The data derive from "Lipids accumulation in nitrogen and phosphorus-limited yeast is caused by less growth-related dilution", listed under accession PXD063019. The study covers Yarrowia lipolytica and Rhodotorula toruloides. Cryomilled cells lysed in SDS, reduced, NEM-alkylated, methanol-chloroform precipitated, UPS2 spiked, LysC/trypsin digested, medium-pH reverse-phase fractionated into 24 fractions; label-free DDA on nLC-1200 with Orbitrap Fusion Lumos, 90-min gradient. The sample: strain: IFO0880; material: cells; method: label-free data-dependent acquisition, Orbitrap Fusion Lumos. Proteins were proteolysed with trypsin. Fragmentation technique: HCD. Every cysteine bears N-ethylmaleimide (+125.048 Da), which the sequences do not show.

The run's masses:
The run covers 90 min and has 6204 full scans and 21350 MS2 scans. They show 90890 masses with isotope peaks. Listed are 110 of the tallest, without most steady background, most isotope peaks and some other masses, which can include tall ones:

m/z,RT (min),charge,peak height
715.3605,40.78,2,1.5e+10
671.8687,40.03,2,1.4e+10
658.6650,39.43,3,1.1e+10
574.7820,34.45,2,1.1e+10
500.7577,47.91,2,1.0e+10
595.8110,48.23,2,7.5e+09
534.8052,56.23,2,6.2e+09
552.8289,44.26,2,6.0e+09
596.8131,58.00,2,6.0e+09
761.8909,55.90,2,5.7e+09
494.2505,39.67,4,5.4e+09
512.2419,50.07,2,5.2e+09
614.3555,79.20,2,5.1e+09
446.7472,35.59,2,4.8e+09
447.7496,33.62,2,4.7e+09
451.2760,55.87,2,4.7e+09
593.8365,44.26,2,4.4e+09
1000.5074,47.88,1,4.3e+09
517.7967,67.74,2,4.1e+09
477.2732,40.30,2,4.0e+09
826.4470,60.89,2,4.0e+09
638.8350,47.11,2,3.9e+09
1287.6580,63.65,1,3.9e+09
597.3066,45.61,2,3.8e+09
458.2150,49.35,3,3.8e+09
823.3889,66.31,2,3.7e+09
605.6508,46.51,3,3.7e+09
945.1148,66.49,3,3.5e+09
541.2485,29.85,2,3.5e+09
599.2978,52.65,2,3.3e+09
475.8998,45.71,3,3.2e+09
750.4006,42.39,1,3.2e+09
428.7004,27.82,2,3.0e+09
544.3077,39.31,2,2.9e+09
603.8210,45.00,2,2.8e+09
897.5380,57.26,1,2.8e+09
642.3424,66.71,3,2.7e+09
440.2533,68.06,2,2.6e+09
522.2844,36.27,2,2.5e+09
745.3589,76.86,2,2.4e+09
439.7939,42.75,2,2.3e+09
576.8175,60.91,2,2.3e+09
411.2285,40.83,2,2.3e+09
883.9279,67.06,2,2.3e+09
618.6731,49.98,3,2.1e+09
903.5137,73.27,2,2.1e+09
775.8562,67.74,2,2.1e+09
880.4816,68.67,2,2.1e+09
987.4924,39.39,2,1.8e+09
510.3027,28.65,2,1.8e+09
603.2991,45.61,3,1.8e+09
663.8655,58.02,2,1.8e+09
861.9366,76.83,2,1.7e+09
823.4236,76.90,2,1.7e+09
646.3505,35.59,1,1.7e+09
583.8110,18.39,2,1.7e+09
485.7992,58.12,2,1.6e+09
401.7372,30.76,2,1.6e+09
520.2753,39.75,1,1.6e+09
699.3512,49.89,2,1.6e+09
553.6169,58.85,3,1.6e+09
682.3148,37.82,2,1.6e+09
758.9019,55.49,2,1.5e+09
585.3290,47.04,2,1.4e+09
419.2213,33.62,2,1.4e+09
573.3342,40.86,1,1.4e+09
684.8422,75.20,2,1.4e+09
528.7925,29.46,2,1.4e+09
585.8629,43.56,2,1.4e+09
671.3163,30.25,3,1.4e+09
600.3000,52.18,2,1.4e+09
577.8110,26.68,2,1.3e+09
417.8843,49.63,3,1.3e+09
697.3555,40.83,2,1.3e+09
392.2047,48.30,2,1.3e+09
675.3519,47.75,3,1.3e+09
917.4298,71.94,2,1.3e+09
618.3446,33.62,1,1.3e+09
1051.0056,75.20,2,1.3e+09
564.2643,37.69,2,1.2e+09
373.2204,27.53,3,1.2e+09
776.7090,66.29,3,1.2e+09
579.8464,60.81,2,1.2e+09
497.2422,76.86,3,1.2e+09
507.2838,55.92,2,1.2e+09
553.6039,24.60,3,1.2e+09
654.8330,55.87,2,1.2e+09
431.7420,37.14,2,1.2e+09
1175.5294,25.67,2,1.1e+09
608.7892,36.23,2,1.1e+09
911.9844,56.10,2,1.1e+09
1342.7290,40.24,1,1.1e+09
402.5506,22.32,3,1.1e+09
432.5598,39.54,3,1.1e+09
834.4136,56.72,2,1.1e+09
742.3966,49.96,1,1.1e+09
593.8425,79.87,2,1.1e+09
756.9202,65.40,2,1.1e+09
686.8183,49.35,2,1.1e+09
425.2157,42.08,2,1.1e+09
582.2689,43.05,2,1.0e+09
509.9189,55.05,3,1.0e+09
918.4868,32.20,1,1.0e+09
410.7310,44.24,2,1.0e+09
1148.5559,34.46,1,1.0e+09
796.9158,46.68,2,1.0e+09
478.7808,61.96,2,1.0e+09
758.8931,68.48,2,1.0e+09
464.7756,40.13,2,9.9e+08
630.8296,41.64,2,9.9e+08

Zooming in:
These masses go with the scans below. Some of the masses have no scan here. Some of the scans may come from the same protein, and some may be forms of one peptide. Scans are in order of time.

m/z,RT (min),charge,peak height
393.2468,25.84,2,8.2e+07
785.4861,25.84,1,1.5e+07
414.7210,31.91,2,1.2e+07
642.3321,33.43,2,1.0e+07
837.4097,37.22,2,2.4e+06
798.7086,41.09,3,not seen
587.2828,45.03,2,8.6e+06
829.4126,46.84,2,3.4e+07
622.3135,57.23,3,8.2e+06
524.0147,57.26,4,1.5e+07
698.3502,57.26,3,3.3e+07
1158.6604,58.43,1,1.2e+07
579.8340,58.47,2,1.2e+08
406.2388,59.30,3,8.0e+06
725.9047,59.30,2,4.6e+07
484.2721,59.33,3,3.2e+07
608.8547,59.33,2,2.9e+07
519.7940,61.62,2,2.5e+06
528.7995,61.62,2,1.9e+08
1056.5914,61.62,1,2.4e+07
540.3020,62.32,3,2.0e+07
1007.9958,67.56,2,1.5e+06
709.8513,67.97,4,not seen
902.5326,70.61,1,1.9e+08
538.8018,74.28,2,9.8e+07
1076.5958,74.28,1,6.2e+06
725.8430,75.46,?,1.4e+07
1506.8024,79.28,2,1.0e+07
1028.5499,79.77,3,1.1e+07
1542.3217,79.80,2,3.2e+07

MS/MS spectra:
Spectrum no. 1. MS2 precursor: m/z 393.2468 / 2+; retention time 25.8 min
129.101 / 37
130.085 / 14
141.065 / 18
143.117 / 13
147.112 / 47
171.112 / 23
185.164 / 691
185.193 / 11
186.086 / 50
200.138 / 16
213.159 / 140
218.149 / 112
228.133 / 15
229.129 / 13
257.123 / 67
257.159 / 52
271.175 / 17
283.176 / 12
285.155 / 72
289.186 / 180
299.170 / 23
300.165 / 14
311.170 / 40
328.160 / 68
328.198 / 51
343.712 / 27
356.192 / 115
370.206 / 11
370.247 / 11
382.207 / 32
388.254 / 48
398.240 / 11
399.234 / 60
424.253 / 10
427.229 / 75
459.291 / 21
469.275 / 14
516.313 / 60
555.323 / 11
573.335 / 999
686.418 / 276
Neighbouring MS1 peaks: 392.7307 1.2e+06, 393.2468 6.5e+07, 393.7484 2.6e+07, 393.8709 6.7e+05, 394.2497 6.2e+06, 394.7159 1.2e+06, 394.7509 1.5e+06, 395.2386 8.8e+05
Ions assigned:
147.112,y1
218.149,y2
289.186,y3
388.254,y4
459.291,y5
516.313,y6
573.335,y7
686.418,y8
343.712,y8^2+
213.159,b2
398.240,b5
129.101,y1-H2O
130.085,y1-NH3
200.138,y2-H2O
271.175,y3-H2O
370.247,y4-H2O
185.164,a2
143.117,internal LG-CO
171.112,internal LG
186.086,internal GGA
228.133,internal LGG
285.155,internal GGAV
299.170,internal LGGA
Assignment: VLGGAVAAK (confidence 99%)

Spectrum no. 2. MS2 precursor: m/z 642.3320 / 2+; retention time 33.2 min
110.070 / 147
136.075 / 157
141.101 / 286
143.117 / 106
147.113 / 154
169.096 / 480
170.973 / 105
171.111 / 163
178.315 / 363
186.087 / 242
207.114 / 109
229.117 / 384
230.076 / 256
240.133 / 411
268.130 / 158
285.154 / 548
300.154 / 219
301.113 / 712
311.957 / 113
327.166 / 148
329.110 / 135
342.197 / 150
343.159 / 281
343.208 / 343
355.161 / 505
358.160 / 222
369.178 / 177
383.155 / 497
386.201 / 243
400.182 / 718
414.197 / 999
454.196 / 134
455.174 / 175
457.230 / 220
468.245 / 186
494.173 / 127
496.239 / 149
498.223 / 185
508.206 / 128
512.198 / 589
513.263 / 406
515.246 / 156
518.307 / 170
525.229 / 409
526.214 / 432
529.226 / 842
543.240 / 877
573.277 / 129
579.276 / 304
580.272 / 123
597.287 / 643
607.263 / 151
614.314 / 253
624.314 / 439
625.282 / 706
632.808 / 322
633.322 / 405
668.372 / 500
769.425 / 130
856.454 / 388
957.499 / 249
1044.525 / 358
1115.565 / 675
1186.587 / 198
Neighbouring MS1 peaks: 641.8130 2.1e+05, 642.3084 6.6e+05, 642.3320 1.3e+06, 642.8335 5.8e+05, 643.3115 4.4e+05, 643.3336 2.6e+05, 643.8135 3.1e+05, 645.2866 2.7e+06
Ions assigned:
343.208,y3
668.372,y6
769.425,y7
856.454,y8
957.499,y9
1044.525,y10
1115.565,y11
1186.587,y12
169.096,b2
240.133,b3
327.166,b4
515.246,b6
141.101,a2
633.322,precursor-H2O^2+
300.154,internal LDA
Assignment: PAASTSTPLDAPR (confidence 99%)

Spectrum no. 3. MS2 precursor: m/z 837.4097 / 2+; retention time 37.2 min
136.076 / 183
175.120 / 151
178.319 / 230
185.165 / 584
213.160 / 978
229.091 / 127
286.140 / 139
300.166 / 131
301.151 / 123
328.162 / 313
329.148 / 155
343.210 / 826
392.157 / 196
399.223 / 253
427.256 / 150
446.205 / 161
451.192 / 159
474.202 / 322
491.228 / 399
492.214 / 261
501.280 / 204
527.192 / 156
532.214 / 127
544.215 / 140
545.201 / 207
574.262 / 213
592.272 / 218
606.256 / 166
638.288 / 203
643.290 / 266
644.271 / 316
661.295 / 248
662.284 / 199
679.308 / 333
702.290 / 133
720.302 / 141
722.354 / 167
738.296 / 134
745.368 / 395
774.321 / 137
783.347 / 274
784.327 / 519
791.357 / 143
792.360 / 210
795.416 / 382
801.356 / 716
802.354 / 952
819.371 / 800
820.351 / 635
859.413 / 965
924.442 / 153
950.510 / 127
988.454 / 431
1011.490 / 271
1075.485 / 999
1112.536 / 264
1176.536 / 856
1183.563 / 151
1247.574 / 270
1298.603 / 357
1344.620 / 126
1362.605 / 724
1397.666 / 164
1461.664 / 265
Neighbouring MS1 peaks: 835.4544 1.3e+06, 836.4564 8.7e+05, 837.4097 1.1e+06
Ions assigned:
175.120,y1
343.210,y3
501.280,y5
745.368,y7
859.413,y9
988.454,y10
1075.485,y11
1176.536,y12
1247.574,y13
1362.605,y14
1461.664,y15
213.160,b2
427.256,b4
795.416,y9-CH4SO
1011.490,y11-CH4SO
1112.536,y12-CH4SO
1298.603,y14-CH4SO
1397.666,y15-CH4SO
185.165,a2
286.140,internal VDA
399.223,internal LVDA
Assignment: VLVDATSEGGPM(ox)SAPAR (confidence 99%)

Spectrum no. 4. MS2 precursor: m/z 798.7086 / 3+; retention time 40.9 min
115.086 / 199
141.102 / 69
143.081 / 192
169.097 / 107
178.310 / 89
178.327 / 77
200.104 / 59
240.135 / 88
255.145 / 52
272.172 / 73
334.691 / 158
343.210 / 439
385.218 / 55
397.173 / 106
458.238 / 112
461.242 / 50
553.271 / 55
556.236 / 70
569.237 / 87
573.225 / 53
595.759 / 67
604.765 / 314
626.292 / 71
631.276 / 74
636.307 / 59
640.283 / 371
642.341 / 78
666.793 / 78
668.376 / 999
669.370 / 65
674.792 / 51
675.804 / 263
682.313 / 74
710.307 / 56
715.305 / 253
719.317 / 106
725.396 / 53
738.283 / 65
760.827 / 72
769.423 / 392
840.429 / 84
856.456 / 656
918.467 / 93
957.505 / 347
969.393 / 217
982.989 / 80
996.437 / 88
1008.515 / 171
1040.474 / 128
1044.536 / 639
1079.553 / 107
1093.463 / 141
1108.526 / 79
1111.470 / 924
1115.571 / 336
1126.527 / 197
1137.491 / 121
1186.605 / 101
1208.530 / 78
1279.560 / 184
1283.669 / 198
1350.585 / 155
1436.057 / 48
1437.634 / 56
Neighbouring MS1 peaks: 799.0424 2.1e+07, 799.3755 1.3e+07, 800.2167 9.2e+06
Relative to scan 2, this peptide measures about 1110.45 Da heavier. The peaks in common include scan 2's y3, y6, y7, y8, y9, y10, y11 and y12. Shifted by that mass: scan 2's b2 to 1279.560 (b13 here), b3 to 1350.585 (b14 here), b4 to 1437.634 (b15 here).
Ions assigned:
272.172,y2
343.210,y3
458.238,y4
668.376,y6
334.691,y6^2+
769.423,y7
385.218,y7^2+
856.456,y8
957.505,y9
1044.536,y10
1115.571,y11
1186.605,y12
1283.669,y13
642.341,y13^2+
840.429,y17^2+
918.467,y18^2+
982.989,y19^2+
1126.527,y22^2+
143.081,b2
200.104,b3
715.305,b7
996.437,b10
1111.470,b11
556.236,b11^2+
1208.530,b12
604.765,b12^2+
1279.560,b13
640.283,b13^2+
1350.585,b14
675.804,b14^2+
1437.634,b15
719.317,b15^2+
255.145,y2-NH3
1093.463,b11-H2O
595.759,b12-H2O^2+
631.276,b13-H2O^2+
666.793,b14-H2O^2+
710.307,b15-H2O^2+
760.827,b16-H2O^2+
115.086,a2
141.102,internal PA-CO
169.097,internal PA
240.135,internal PAA
397.173,internal PPSD
Assignment: AAGDDERPPSDPAASTSTPLDAPR (confidence 99%)

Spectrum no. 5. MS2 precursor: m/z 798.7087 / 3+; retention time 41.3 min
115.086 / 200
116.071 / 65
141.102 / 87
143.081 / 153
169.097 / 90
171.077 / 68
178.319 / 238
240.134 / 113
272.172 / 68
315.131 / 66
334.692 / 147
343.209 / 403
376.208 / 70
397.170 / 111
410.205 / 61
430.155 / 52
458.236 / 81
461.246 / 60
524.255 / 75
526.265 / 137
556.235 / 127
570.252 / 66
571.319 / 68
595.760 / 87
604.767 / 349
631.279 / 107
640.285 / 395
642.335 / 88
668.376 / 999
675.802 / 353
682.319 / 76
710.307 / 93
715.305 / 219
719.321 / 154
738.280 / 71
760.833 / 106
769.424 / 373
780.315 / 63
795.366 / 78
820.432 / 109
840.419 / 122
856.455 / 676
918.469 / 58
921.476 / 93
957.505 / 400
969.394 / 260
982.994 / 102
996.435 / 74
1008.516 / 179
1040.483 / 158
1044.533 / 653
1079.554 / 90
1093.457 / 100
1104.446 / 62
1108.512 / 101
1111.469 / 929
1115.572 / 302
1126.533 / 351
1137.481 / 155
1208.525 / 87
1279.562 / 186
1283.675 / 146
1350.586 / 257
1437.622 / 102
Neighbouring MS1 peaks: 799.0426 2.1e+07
Same precursor as scan 4 and at about the same time. The peaks in common include scan 4's y10, y11, y13, y13^2+, y17^2+, y18^2+, y19^2+ and y22^2+.
Ions assigned:
272.172,y2
343.209,y3
458.236,y4
571.319,y5
668.376,y6
334.692,y6^2+
769.424,y7
856.455,y8
957.505,y9
1044.533,y10
1115.572,y11
1283.675,y13
642.335,y13^2+
840.419,y17^2+
918.469,y18^2+
982.994,y19^2+
1126.533,y22^2+
143.081,b2
315.131,b4
430.155,b5
715.305,b7
996.435,b10
1111.469,b11
556.235,b11^2+
1208.525,b12
604.767,b12^2+
1279.562,b13
640.285,b13^2+
1350.586,b14
675.802,b14^2+
1437.622,b15
719.321,b15^2+
376.208,y7-H2O^2+
1093.457,b11-H2O
595.760,b12-H2O^2+
631.279,b13-H2O^2+
710.307,b15-H2O^2+
760.833,b16-H2O^2+
115.086,a2
141.102,internal PA-CO
169.097,internal PA
240.134,internal PAA
397.170,internal PPSD
Assignment: AAGDDERPPSDPAASTSTPLDAPR (confidence 99%)

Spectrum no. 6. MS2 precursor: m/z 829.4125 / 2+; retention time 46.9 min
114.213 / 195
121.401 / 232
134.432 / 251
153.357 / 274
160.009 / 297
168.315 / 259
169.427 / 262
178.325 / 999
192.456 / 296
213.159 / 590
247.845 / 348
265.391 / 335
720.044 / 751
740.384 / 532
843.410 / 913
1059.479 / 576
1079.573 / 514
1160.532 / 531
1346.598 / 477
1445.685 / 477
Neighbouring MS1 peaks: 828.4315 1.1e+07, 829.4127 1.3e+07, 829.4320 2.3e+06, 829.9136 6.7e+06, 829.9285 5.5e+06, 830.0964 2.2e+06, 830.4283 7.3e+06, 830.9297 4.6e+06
Compared with scan 3, this peptide measures about 15.99 Da lighter. Recurring here: scan 3's b2. Moved by the same mass: scan 3's y9 to 843.410, y11 to 1059.479, y12 to 1160.532, y14 to 1346.598.
Ions assigned:
843.410,y9
1059.479,y11
1160.532,y12
1346.598,y14
213.159,b2
Assignment: VLVDATSEGGPMSAPAR (confidence 90%)

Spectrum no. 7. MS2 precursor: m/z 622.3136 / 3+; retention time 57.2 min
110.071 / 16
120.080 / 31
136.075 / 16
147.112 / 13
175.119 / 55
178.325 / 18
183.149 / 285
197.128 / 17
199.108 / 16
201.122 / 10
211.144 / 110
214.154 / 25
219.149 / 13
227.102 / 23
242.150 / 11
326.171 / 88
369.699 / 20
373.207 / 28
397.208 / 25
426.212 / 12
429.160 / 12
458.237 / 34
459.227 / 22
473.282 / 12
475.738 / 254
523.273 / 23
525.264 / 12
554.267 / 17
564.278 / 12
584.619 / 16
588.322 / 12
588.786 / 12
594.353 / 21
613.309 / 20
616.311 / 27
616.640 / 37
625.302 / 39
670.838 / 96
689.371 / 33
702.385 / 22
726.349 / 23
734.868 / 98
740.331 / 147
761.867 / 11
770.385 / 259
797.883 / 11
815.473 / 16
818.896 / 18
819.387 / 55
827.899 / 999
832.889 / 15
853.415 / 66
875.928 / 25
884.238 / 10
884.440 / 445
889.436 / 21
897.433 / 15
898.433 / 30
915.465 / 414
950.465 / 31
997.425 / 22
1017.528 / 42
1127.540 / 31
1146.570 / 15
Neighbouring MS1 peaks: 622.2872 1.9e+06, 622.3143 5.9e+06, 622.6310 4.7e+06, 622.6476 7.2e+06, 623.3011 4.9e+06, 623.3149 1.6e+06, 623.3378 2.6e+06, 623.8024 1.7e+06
Ions assigned:
175.119,y1
588.322,y4
689.371,y5
915.465,y7
458.237,y7^2+
1127.540,y9
564.278,y9^2+
670.838,y11^2+
734.868,y12^2+
770.385,y13^2+
827.899,y14^2+
884.440,y15^2+
211.144,b2
326.171,b3
397.208,b4
525.264,b5
369.699,b7^2+
950.465,b9
475.738,b9^2+
588.786,b11^2+
898.433,y7-NH3
726.349,y12-NH3^2+
761.867,y13-NH3^2+
818.896,y14-H2O^2+
819.387,y14-NH3^2+
875.928,y15-NH3^2+
183.149,a2
616.311,precursor-H2O^3+
616.640,precursor-NH3^3+
199.108,internal PE-CO
227.102,internal PE
426.212,internal GRPD
110.071,imm H
136.075,imm Y
Assignment: PLDAQGRPDPETYLHR (confidence 99%)

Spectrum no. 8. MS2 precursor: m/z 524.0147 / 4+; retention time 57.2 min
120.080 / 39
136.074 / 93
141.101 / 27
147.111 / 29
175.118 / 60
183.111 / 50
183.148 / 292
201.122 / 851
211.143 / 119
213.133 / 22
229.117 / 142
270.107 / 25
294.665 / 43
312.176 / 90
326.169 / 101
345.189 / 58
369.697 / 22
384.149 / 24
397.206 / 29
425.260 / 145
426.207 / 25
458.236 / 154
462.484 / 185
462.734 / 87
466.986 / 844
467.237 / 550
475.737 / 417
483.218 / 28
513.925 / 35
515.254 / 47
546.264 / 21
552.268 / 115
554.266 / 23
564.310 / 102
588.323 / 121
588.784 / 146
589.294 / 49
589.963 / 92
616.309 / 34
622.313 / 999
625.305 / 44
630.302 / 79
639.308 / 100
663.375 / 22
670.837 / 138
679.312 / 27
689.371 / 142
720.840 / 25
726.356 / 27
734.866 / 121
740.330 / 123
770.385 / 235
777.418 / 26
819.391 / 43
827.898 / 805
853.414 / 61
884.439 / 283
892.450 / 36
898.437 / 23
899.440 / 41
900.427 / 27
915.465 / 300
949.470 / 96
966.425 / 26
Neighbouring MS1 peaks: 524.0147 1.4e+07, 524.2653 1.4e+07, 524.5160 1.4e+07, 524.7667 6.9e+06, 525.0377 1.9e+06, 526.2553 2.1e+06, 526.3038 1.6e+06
Relative to scan 7, this peptide measures about 228.11 Da heavier. The two peak together, so the shorter may have broken off the longer in the ion source. Shared peaks include scan 7's y5, y7, y7^2+, y11^2+, y12^2+, y13^2+, y14^2+ and y15^2+.
Ions assigned:
175.118,y1
312.176,y2
425.260,y3
213.133,y3^2+
588.323,y4
294.665,y4^2+
689.371,y5
345.189,y5^2+
915.465,y7
458.236,y7^2+
670.837,y11^2+
734.866,y12^2+
770.385,y13^2+
513.925,y13^3+
827.898,y14^2+
552.268,y14^3+
884.439,y15^2+
589.963,y15^3+
622.313,y16^3+
466.986,y16^4+
229.117,b2
326.169,b3
898.437,y7-NH3
726.356,y12-NH3^2+
819.391,y14-NH3^2+
949.470,b9-NH3
201.122,a2
183.148,internal LP-CO
211.143,internal LP
397.206,internal PLDA
426.207,internal GRPD
136.074,imm Y
467.237,y16^4+ 13C
Assignment: DLPLDAQGRPDPETYLHR (confidence 99%)

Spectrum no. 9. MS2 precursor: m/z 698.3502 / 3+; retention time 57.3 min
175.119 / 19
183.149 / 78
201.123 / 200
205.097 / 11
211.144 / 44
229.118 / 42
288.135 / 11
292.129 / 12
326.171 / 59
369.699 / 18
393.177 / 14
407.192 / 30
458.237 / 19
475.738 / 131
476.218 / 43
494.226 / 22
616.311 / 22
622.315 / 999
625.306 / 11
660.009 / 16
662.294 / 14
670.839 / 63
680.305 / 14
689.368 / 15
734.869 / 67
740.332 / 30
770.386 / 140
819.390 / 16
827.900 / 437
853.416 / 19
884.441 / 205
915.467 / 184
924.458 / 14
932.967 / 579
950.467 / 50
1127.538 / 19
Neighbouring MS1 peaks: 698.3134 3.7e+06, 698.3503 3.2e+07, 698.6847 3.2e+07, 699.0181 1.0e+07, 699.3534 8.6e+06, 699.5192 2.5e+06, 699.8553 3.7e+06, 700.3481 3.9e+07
Same neutral mass as scan 8, in a different charge state and at about the same time. The peaks in common include that scan's y7, y7^2+, y11^2+, y12^2+, y13^2+, y14^2+, y15^2+ and y16^3+.
Ions assigned:
175.119,y1
689.368,y5
915.467,y7
458.237,y7^2+
1127.538,y9
670.839,y11^2+
734.869,y12^2+
770.386,y13^2+
827.900,y14^2+
884.441,y15^2+
932.967,y16^2+
622.315,y16^3+
660.009,y17^3+
229.118,b2
326.171,b3
819.390,y14-NH3^2+
924.458,y16-NH3^2+
201.123,a2
183.149,internal LP-CO
211.144,internal LP
Assignment: DLPLDAQGRPDPETYLHR (confidence 99%)

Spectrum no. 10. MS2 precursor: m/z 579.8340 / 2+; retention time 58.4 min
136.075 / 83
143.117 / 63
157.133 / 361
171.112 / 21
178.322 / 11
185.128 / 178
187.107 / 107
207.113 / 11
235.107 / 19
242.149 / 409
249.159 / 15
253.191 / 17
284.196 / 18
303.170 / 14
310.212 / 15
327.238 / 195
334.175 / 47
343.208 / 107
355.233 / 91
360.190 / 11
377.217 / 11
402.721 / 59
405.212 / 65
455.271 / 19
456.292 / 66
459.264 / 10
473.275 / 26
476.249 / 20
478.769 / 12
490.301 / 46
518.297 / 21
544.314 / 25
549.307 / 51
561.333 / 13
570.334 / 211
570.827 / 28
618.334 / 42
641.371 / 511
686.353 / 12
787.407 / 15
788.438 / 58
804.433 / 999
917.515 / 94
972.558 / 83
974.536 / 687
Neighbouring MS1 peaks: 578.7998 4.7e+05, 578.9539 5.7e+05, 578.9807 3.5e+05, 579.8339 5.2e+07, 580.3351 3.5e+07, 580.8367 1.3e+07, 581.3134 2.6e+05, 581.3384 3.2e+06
Ions assigned:
187.107,y2
343.208,y3
456.292,y4
570.334,y5
641.371,y6
804.433,y7
402.721,y7^2+
917.515,y8
459.264,y8^2+
974.536,y9
544.314,y10^2+
185.128,b2
242.149,b3
355.233,b4
518.297,b5
972.558,b9
787.407,y7-NH3
686.353,b7-NH3
157.133,a2
327.238,a4
490.301,a5
570.827,precursor-H2O^2+
143.117,internal LG-CO
171.112,internal LG
207.113,internal YA-CO
235.107,internal YA
284.196,internal LGL
334.175,internal GLY
405.212,internal GLYA
455.271,internal ANIR
136.075,imm Y
Assignment: ALGLYANIRPA (confidence 99%)

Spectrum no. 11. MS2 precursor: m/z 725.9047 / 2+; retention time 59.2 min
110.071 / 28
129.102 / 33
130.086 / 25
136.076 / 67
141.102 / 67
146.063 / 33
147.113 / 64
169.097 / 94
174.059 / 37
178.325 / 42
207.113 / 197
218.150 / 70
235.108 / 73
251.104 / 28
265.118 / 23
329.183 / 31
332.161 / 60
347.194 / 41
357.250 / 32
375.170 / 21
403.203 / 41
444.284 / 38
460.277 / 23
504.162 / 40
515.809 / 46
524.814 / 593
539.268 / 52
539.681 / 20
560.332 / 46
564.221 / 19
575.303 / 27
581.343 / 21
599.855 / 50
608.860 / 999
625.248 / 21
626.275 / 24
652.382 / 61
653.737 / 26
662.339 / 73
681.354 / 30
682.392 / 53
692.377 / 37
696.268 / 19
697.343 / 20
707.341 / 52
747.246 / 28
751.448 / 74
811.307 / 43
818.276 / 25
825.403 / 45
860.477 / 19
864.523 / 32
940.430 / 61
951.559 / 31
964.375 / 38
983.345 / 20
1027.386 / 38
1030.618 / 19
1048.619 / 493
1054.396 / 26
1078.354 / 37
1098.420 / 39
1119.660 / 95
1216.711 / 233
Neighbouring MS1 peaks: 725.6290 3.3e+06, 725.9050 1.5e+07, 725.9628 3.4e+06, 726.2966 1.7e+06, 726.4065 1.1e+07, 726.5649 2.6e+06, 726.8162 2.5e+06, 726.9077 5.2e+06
Ions assigned:
147.113,y1
357.250,y3
444.284,y4
581.343,y5
652.382,y6
751.448,y7
864.523,y8
951.559,y9
1048.619,y10
524.814,y10^2+
1119.660,y11
560.332,y11^2+
1216.711,y12
608.860,y12^2+
682.392,y13^2+
235.108,b2
332.161,b3
403.203,b4
129.102,y1-H2O
130.086,y1-NH3
1030.618,y10-H2O
515.809,y10-H2O^2+
599.855,y12-H2O^2+
207.113,a2
141.102,internal PA-CO
169.097,internal PA
110.071,imm H
Assignment: SFPAPSLVAHSPLK (confidence 99%)

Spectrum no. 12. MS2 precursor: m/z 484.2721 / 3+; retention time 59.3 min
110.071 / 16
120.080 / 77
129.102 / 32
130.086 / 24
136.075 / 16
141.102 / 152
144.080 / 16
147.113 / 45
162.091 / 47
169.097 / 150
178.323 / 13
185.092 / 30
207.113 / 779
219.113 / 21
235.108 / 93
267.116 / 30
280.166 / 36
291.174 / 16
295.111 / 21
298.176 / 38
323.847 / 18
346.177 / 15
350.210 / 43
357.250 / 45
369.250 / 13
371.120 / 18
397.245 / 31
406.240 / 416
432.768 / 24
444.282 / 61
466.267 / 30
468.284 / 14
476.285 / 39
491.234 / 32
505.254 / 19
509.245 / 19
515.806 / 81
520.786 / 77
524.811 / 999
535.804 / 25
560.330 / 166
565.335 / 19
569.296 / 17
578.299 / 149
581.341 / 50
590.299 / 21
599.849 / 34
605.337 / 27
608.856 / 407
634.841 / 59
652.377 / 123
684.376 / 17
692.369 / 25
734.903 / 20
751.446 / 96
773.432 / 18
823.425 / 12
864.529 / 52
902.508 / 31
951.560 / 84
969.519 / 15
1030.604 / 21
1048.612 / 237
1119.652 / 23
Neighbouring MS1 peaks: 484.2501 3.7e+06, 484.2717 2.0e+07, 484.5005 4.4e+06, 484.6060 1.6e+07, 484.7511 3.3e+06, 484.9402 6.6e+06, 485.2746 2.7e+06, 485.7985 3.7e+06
Same neutral mass as scan 11, at another charge and at about the same time. Recurring here: that scan's y7, y8, y9, y10, y10^2+, y11, y11^2+ and y12^2+.
Ions assigned:
147.113,y1
357.250,y3
444.282,y4
581.341,y5
291.174,y5^2+
652.377,y6
751.446,y7
864.529,y8
432.768,y8^2+
951.560,y9
476.285,y9^2+
1048.612,y10
524.811,y10^2+
1119.652,y11
560.330,y11^2+
608.856,y12^2+
406.240,y12^3+
235.108,b2
129.102,y1-H2O
130.086,y1-NH3
1030.604,y10-H2O
515.806,y10-H2O^2+
599.849,y12-H2O^2+
207.113,a2
141.102,internal PA-CO
169.097,internal PA
185.092,internal PS
280.166,internal PSL-H2O
298.176,internal PSL
397.245,internal PSLV
466.267,internal PAPSL
468.284,internal PSLVA
565.335,internal PAPSLV
605.337,internal PSLVAH
110.071,imm H
120.080,imm F
Assignment: SFPAPSLVAHSPLK (confidence 99%)

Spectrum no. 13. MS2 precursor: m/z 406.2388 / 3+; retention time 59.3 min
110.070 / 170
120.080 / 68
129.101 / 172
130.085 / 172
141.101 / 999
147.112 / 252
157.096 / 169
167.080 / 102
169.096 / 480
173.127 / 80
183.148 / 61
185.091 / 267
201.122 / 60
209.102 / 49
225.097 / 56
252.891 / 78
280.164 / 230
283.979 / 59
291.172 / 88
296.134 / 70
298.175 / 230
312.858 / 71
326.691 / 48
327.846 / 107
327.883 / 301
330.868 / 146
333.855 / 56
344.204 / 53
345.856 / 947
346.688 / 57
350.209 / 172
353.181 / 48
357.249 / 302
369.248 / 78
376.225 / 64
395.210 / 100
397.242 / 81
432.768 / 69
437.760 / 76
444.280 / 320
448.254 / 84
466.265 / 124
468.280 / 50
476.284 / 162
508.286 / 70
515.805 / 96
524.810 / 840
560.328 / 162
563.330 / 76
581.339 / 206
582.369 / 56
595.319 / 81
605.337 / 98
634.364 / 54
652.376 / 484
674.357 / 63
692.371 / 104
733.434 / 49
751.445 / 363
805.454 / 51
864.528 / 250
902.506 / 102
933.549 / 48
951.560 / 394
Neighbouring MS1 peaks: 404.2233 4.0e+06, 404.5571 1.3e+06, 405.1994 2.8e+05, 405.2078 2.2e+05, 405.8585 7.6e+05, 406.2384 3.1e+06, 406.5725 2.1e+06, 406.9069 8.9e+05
Relative to scan 12, the neutral mass is about 234.10 Da lighter. Shared peaks include that scan's y6, y7, y8, y8^2+, y9, y9^2+, y10^2+ and y11^2+.
Ions assigned:
147.112,y1
357.249,y3
444.280,y4
581.339,y5
291.172,y5^2+
652.376,y6
326.691,y6^2+
751.445,y7
376.225,y7^2+
864.528,y8
432.768,y8^2+
951.560,y9
476.284,y9^2+
524.810,y10^2+
350.209,y10^3+
560.328,y11^2+
169.096,b2
353.181,b4
466.265,b5
129.101,y1-H2O
130.085,y1-NH3
563.330,y5-H2O
634.364,y6-H2O
733.434,y7-H2O
933.549,y9-H2O
515.805,y10-H2O^2+
448.254,b5-H2O
141.101,a2
157.096,internal PS-CO
167.080,internal PS-H2O
173.127,internal SL-CO
185.091,internal PS
201.122,internal SL
209.102,internal AH
225.097,internal HS
280.164,internal PSL-H2O
296.134,internal AHS
298.175,internal PSL
397.242,internal PSLV
468.280,internal PSLVA
605.337,internal PSLVAH
110.070,imm H
Assignment: PAPSLVAHSPLK (confidence 99%)

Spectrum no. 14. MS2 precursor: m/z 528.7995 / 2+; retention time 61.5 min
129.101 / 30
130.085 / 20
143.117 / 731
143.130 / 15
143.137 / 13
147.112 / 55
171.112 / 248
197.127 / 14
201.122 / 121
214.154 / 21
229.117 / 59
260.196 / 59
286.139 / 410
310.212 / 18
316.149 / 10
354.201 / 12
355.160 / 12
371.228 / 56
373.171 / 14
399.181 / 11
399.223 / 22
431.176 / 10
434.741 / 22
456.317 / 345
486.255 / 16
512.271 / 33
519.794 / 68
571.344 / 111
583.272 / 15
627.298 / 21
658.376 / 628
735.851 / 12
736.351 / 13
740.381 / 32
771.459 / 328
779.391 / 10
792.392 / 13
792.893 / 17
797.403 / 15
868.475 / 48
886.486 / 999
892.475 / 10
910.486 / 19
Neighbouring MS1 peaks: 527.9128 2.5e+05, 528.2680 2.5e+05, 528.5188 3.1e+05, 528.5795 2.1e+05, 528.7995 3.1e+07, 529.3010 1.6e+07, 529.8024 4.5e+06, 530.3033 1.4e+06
Ions assigned:
147.112,y1
260.196,y2
456.317,y4
571.344,y5
658.376,y6
771.459,y7
886.486,y8
171.112,b2
286.139,b3
399.223,b4
486.255,b5
797.403,b8
910.486,b9
129.101,y1-H2O
130.085,y1-NH3
868.475,y8-H2O
434.741,y8-H2O^2+
583.272,b6-H2O
779.391,b8-H2O
892.475,b9-H2O
143.117,a2
371.228,a4
519.794,precursor-H2O^2+
197.127,internal PV
201.122,internal LS
229.117,internal LD
310.212,internal PVL
316.149,internal DLS
431.176,internal DLSD
Assignment: GLDLSDPVLK (confidence 99%)

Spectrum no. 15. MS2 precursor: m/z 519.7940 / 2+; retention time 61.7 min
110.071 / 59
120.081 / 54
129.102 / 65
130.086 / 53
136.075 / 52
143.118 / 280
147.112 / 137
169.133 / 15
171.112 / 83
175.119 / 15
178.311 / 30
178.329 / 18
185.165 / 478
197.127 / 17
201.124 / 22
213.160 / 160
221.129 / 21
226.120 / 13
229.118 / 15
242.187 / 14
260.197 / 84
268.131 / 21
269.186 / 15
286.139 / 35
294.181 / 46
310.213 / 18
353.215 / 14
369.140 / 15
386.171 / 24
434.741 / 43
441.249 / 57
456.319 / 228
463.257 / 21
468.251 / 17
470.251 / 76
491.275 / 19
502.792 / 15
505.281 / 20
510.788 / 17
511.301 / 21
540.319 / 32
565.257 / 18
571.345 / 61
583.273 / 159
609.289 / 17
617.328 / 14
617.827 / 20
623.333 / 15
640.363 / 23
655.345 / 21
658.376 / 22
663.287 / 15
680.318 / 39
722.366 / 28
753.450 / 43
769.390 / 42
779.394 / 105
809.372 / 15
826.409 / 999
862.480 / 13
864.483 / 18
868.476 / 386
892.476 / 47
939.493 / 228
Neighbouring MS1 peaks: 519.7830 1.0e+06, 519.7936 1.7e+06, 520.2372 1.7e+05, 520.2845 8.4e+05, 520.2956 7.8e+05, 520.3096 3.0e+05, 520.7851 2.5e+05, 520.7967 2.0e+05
Compared with scan 14, the neutral mass is about 18.01 Da lighter. The peaks in common include that scan's b2, b3, y1, y2, y4 and y5. Moved by the same mass: that scan's b8 to 779.394, b9 to 892.476, y6 to 640.363, y7 to 753.450, y8 to 868.476.
Ions assigned:
147.112,y1
260.197,y2
456.319,y4
571.345,y5
640.363,y6
753.450,y7
868.476,y8
434.741,y8^2+
171.112,b2
286.139,b3
583.273,b6
680.318,b7
779.394,b8
892.476,b9
129.102,y1-H2O
130.086,y1-NH3
242.187,y2-H2O
623.333,y6-NH3
268.131,b3-H2O
565.257,b6-H2O
143.118,a2
864.483,a9
510.788,precursor-H2O^2+
169.133,internal PV-CO
185.165,internal VL-CO
197.127,internal PV
201.124,internal LD-CO
213.160,internal VL
229.118,internal LD
310.213,internal PVL
Assignment: GLDLS(-h2o)DPVLK (confidence 65%); alternatively GLD(-h2o)LSDPVLK (confidence 10%)

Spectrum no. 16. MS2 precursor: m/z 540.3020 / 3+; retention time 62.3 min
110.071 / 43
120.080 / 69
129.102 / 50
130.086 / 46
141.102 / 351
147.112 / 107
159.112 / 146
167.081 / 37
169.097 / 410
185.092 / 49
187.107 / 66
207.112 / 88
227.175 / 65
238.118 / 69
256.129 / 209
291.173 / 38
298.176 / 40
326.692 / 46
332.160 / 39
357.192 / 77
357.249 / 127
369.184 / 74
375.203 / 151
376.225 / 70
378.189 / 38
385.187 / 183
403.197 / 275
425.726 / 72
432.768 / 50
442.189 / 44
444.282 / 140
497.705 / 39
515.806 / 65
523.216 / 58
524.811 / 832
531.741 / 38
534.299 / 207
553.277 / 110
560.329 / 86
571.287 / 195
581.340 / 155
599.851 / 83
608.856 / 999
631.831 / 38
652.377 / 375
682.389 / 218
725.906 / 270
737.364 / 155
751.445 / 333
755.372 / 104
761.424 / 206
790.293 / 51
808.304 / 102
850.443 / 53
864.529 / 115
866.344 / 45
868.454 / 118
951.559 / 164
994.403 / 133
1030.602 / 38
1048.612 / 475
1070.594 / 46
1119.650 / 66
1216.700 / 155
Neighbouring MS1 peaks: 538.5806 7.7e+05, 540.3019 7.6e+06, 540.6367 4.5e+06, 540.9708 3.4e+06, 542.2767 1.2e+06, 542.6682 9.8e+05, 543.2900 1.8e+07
Relative to scan 11, this peptide measures about 168.09 Da heavier. Shared peaks include scan 11's y9, y10, y10^2+, y11, y11^2+, y12, y12^2+ and y13^2+. Shifted by that mass: scan 11's b2 to 403.197 (b4 here), b4 to 571.287 (b6 here).
Ions assigned:
147.112,y1
357.249,y3
444.282,y4
581.340,y5
291.173,y5^2+
652.377,y6
326.692,y6^2+
751.445,y7
376.225,y7^2+
864.529,y8
432.768,y8^2+
951.559,y9
1048.612,y10
524.811,y10^2+
1119.650,y11
560.329,y11^2+
1216.700,y12
608.856,y12^2+
682.389,y13^2+
725.906,y14^2+
761.424,y15^2+
169.097,b2
256.129,b3
403.197,b4
571.287,b6
755.372,b8
868.454,b9
631.831,b13^2+
129.102,y1-H2O
130.086,y1-NH3
1030.602,y10-H2O
515.806,y10-H2O^2+
599.851,y12-H2O^2+
238.118,b3-H2O
385.187,b4-H2O
553.277,b6-H2O
737.364,b8-H2O
850.443,b9-H2O
141.102,a2
375.203,a4
534.299,precursor-H2O^3+
167.081,internal PS-H2O
185.092,internal PS
298.176,internal PSL
332.160,internal SFP
110.071,imm H
120.080,imm F
Assignment: PASFPAPSLVAHSPLK (confidence 99%)

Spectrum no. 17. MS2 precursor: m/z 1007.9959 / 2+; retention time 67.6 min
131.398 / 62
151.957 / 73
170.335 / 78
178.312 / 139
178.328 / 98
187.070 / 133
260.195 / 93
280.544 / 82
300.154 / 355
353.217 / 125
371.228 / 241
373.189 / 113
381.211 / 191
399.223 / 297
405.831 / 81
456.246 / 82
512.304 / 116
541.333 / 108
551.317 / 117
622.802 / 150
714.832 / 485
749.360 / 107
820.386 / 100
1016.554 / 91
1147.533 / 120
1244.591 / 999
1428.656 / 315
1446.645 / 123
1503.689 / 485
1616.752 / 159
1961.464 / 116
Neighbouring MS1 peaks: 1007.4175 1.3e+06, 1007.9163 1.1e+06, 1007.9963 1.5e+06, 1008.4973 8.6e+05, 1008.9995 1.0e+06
Ions assigned:
260.195,y2
749.360,y6
820.386,y7
1147.533,y10
1244.591,y11
622.802,y11^2+
1446.645,y12
1503.689,y13
1616.752,y14
187.070,b2
300.154,b3
399.223,b4
512.304,b5
371.228,y3-H2O
1428.656,y12-H2O
714.832,y12-H2O^2+
381.211,b4-H2O
551.317,b6-H2O
Assignment: EGLVIGW(ox)PAQQANMDELK (confidence 99%)

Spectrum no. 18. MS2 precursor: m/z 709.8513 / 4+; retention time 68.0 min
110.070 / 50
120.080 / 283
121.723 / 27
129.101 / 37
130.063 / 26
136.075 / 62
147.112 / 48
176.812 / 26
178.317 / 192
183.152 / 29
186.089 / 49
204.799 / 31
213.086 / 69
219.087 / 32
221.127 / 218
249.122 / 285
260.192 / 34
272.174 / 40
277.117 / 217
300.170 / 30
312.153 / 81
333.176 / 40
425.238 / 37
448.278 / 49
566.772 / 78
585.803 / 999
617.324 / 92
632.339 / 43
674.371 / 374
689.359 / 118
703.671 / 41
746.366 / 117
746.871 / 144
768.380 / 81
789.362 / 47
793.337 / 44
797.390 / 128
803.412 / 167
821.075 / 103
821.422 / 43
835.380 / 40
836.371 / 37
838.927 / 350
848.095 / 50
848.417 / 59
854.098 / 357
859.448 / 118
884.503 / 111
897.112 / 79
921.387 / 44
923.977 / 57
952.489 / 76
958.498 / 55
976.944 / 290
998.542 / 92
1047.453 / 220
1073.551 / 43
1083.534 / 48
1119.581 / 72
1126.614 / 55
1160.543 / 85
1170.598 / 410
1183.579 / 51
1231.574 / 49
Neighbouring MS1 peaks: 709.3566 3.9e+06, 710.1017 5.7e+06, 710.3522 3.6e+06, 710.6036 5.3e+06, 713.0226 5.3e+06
Ions assigned:
147.112,y1
448.278,y4
674.371,y6
884.503,y8
998.542,y9
1126.614,y10
632.339,y11^2+
689.359,y12^2+
746.871,y13^2+
803.412,y14^2+
838.927,y15^2+
923.977,y17^2+
952.489,y18^2+
1083.534,y20^2+
768.380,y21^3+
797.390,y22^3+
821.075,y23^3+
854.098,y24^3+
897.112,y25^3+
277.117,b2
1047.453,b10
1160.543,b11
1231.574,b12
976.944,b18^2+
129.101,y1-H2O
249.122,a2
110.070,imm H
120.080,imm F
Assignment: FEVASHDFGGIAIDNHQNPLPESTLK (confidence 99%)

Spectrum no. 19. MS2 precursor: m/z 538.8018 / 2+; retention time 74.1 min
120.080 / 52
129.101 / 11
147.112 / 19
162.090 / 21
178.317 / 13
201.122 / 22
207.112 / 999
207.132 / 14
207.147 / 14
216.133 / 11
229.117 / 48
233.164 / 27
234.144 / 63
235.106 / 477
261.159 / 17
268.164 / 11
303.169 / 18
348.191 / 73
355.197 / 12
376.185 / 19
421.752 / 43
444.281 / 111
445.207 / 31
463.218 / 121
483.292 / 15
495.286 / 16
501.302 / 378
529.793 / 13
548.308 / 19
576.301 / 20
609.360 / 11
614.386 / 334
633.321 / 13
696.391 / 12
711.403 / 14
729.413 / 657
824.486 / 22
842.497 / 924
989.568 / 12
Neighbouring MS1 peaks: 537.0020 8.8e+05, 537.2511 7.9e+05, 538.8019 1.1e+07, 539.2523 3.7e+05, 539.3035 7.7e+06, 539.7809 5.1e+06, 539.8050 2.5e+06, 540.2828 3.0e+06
Ions assigned:
147.112,y1
234.144,y2
444.281,y4
501.302,y5
614.386,y6
729.413,y7
842.497,y8
421.752,y8^2+
989.568,y9
495.286,y9^2+
235.106,b2
348.191,b3
463.218,b4
576.301,b5
633.321,b6
129.101,y1-H2O
216.133,y2-H2O
483.292,y5-H2O
711.403,y7-H2O
824.486,y8-H2O
445.207,b4-H2O
207.112,a2
548.308,a5
529.793,precursor-H2O^2+
201.122,internal LS
229.117,internal LD
233.164,internal FL-CO
261.159,internal FL
268.164,internal IGP
355.197,internal GPLS
376.185,internal FLD
120.080,imm F
Assignment: SFLDIGPLSK (confidence 99%)

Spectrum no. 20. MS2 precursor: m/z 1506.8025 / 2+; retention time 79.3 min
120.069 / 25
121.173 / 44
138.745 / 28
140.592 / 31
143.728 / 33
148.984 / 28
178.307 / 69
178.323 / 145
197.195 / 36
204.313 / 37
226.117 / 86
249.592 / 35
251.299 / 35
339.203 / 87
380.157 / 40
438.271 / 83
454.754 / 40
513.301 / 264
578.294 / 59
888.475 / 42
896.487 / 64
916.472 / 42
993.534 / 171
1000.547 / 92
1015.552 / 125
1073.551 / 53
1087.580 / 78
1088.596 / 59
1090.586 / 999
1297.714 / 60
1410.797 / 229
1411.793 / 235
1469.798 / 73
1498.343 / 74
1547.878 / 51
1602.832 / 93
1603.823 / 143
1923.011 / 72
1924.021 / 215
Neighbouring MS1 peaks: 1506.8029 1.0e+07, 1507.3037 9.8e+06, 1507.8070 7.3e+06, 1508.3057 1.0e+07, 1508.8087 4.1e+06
Ions assigned:
513.301,y5
896.487,y9
993.534,y10
1090.586,y11
1000.547,b9
1087.580,b10
1297.714,b12
1410.797,b13
1923.011,b18
1073.551,y11-NH3
226.117,internal PQ
339.203,internal PQL
438.271,internal PQLV
578.294,internal PPPGQT
1411.793,b13 13C
Assignment: LFAESNKPISPLLPEQSAPPPGQTPQLVG (confidence 90%)

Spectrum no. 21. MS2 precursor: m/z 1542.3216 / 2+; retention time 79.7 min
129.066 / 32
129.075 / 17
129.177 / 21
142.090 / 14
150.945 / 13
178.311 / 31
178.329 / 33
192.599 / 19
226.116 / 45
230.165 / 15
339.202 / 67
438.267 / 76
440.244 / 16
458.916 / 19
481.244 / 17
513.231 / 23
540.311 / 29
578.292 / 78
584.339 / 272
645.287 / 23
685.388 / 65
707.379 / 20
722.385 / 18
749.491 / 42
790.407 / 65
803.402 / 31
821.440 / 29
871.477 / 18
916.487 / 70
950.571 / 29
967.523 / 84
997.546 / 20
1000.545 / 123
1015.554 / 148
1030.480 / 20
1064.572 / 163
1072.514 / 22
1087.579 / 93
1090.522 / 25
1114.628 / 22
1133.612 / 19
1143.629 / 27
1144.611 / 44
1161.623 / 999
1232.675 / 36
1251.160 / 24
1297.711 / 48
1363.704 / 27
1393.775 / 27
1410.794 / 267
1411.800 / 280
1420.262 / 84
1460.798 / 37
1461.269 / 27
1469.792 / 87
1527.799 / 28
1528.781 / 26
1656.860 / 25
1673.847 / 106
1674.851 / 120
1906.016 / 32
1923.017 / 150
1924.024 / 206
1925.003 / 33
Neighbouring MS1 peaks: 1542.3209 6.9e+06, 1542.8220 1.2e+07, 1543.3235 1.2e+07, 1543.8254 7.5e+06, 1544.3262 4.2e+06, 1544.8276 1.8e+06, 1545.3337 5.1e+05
Compared with scan 20, this peptide measures about 71.04 Da heavier. The peaks in common include that scan's b9, b10, b12, b13 and b18. Shifted by that mass: that scan's y5 to 584.339 (y6 here), y9 to 967.523 (y10 here), y10 to 1064.572 (y11 here), y11 to 1161.623 (y12 here).
Ions assigned:
584.339,y6
685.388,y7
967.523,y10
1064.572,y11
1161.623,y12
1673.847,y17
790.407,b7
1000.545,b9
1087.579,b10
1297.711,b12
1410.794,b13
1923.017,b18
129.066,y2-H2O
645.287,b6-NH3
1393.775,b13-NH3
226.116,internal PQ
339.202,internal PQL
438.267,internal PQLV
513.231,internal PEQSA
578.292,internal PPPGQT
1411.800,b13 13C
1674.851,y17 13C
1924.024,b18 13C
Assignment: LFAESNKPISPLLPEQSAPPPGQTPQLVGA (confidence 90%)

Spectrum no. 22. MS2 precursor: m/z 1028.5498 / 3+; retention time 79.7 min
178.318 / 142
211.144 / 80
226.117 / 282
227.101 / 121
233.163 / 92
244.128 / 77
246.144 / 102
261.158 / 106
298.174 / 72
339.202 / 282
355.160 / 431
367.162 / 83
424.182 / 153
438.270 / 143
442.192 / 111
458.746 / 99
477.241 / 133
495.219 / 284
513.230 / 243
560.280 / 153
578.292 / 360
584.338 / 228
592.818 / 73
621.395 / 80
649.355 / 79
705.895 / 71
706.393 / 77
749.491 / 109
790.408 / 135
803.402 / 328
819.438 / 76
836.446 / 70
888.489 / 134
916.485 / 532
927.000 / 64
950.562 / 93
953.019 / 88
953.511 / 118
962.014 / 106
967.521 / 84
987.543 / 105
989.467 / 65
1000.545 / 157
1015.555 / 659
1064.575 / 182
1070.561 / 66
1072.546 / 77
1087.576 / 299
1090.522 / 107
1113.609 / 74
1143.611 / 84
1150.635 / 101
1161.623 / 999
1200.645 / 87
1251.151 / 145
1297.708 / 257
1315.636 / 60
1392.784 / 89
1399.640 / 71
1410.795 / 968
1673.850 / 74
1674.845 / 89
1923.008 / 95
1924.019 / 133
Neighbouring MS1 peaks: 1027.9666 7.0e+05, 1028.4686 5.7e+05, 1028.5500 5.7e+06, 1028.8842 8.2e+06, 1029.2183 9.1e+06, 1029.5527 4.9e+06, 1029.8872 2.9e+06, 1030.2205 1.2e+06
The same neutral mass as scan 21, in a different charge state and at about the same time. The peaks in common include scan 21's b12, b13, b18, y6, y10, y11, y12 and y17.
Ions assigned:
246.144,y3
584.338,y6
967.521,y10
1064.575,y11
1161.623,y12
1673.850,y17
261.158,b2
790.408,b7
1000.545,b9
1087.576,b10
592.818,b11^2+
1297.708,b12
649.355,b12^2+
1410.795,b13
705.895,b13^2+
1923.008,b18
962.014,b18^2+
1143.611,y12-H2O
1070.561,b10-NH3
1392.784,b13-H2O
953.019,b18-H2O^2+
953.511,b18-NH3^2+
233.163,a2
211.144,internal PI
226.117,internal PQ
227.101,internal PE
298.174,internal PIS
339.202,internal PQL
355.160,internal PEQ
438.270,internal PQLV
442.192,internal PEQS
477.241,internal PPPGQ
513.230,internal PEQSA
578.292,internal PPPGQT
621.395,internal PISPLL
706.393,b13^2+ 13C
1674.845,y17 13C
1924.019,b18 13C
Assignment: LFAESNKPISPLLPEQSAPPPGQTPQLVGA (confidence 90%)

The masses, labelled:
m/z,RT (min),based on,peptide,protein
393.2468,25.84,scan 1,VLGGAVAAK,Peroxisomal biogenesis factor 11 (A0A511KEU1)
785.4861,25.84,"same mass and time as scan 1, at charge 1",VLGGAVAAK,Peroxisomal biogenesis factor 11 (A0A511KEU1)
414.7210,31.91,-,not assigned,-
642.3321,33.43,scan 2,PAASTSTPLDAPR,BY PROTMAP: gi|472587306|gb|EMS24805.1| DUF625 domain protein [Rhodosporidium toruloides NP11] gi|647401233|emb|CDR47330.1| RHTO0S14e02234g1_1 [Rhodosporidium toruloides] (A0A0K3C9I4)
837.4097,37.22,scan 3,VLVDATSEGGPM(ox)SAPAR,BY PROTMAP: gi|472587306|gb|EMS24805.1| DUF625 domain protein [Rhodosporidium toruloides NP11] gi|647401233|emb|CDR47330.1| RHTO0S14e02234g1_1 [Rhodosporidium toruloides] (A0A0K3C9I4)
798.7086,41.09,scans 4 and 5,AAGDDERPPSDPAASTSTPLDAPR,BY PROTMAP: gi|472587306|gb|EMS24805.1| DUF625 domain protein [Rhodosporidium toruloides NP11] gi|647401233|emb|CDR47330.1| RHTO0S14e02234g1_1 [Rhodosporidium toruloides] (A0A0K3C9I4)
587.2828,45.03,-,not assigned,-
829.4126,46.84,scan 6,VLVDATSEGGPMSAPAR,BY PROTMAP: gi|472587306|gb|EMS24805.1| DUF625 domain protein [Rhodosporidium toruloides NP11] gi|647401233|emb|CDR47330.1| RHTO0S14e02234g1_1 [Rhodosporidium toruloides] (A0A0K3C9I4)
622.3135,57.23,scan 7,PLDAQGRPDPETYLHR,RNA helicase (A0A061AER2)
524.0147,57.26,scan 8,DLPLDAQGRPDPETYLHR,RNA helicase (A0A061AER2)
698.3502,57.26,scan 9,DLPLDAQGRPDPETYLHR,RNA helicase (A0A061AER2)
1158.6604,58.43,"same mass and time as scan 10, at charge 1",ALGLYANIRPA,3-isopropylmalate dehydrogenase (A0A0K3CAD4)
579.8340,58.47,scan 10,ALGLYANIRPA,3-isopropylmalate dehydrogenase (A0A0K3CAD4)
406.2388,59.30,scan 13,PAPSLVAHSPLK,3-isopropylmalate dehydrogenase (A0A0K3CAD4)
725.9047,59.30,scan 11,SFPAPSLVAHSPLK,3-isopropylmalate dehydrogenase (A0A0K3CAD4)
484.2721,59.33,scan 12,SFPAPSLVAHSPLK,3-isopropylmalate dehydrogenase (A0A0K3CAD4)
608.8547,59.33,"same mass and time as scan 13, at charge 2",PAPSLVAHSPLK,3-isopropylmalate dehydrogenase (A0A0K3CAD4)
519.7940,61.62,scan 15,GLDLS(-h2o)DPVLK (uncertain),"Peroxisomal biogenesis factor 11 (A0A511KEU1), if the peptide is right"
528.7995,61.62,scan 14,GLDLSDPVLK,Peroxisomal biogenesis factor 11 (A0A511KEU1)
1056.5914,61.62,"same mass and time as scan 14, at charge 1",GLDLSDPVLK,Peroxisomal biogenesis factor 11 (A0A511KEU1)
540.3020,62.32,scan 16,PASFPAPSLVAHSPLK,3-isopropylmalate dehydrogenase (A0A0K3CAD4)
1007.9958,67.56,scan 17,EGLVIGW(ox)PAQQANMDELK,Adenosine 5'-monophosphoramidase HNT1 (A0A511KJW9)
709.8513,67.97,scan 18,FEVASHDFGGIAIDNHQNPLPESTLK,3-isopropylmalate dehydrogenase (A0A0K3CAD4)
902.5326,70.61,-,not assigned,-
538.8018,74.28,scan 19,SFLDIGPLSK,Adenosine 5'-monophosphoramidase HNT1 (A0A511KJW9)
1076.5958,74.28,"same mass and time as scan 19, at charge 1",SFLDIGPLSK,Adenosine 5'-monophosphoramidase HNT1 (A0A511KJW9)
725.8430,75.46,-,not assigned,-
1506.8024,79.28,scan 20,LFAESNKPISPLLPEQSAPPPGQTPQLVG,Mitochondrial import inner membrane translocase subunit (A0A061AW40)
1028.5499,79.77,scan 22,LFAESNKPISPLLPEQSAPPPGQTPQLVGA,Mitochondrial import inner membrane translocase subunit (A0A061AW40)
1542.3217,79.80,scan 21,LFAESNKPISPLLPEQSAPPPGQTPQLVGA,Mitochondrial import inner membrane translocase subunit (A0A061AW40)

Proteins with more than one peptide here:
- Scans 1 and 14: 2 peptides of Peroxisomal biogenesis factor 11 (Rt10032_c05g2463, A0A511KEU1). These scans cover residues 107-116 and 261-269 of its 269 residues. Scan 15 may belong here too.
- Scans 2, 3, 4, 5 and 6: 3 peptides of BY PROTMAP: gi|472587306|gb|EMS24805.1| DUF625 domain protein [Rhodosporidium toruloides NP11] gi|647401233|emb|CDR47330.1| RHTO0S14e02234g1_1 [Rhodosporidium toruloides] (FGENESH: predicted gene_2.593, A0A0K3C9I4). These scans cover residues 2-25 and 843-859 of its 1395 residues.
- Scans 7, 8 and 9: 2 peptides of RNA helicase (RHTO0S_01e13058g, A0A061AER2). These scans cover residues 401-418 of its 476 residues.
- Scans 10, 11, 12, 13, 16 and 18: 5 peptides of 3-isopropylmalate dehydrogenase (FGENESH: predicted gene_5.120, A0A0K3CAD4). These scans cover residues 36-61 and 97-121 of its 378 residues.
- Scans 17 and 19: 2 peptides of Adenosine 5'-monophosphoramidase HNT1 (Rt10032_c10g4173, A0A511KJW9). These scans cover residues 33-42 and 114-131 of its 141 residues.
- Scans 20, 21 and 22: 2 peptides of Mitochondrial import inner membrane translocase subunit (AAT19DRAFT_13248, A0A061AW40). These scans cover residues 136-165 of its 165 residues.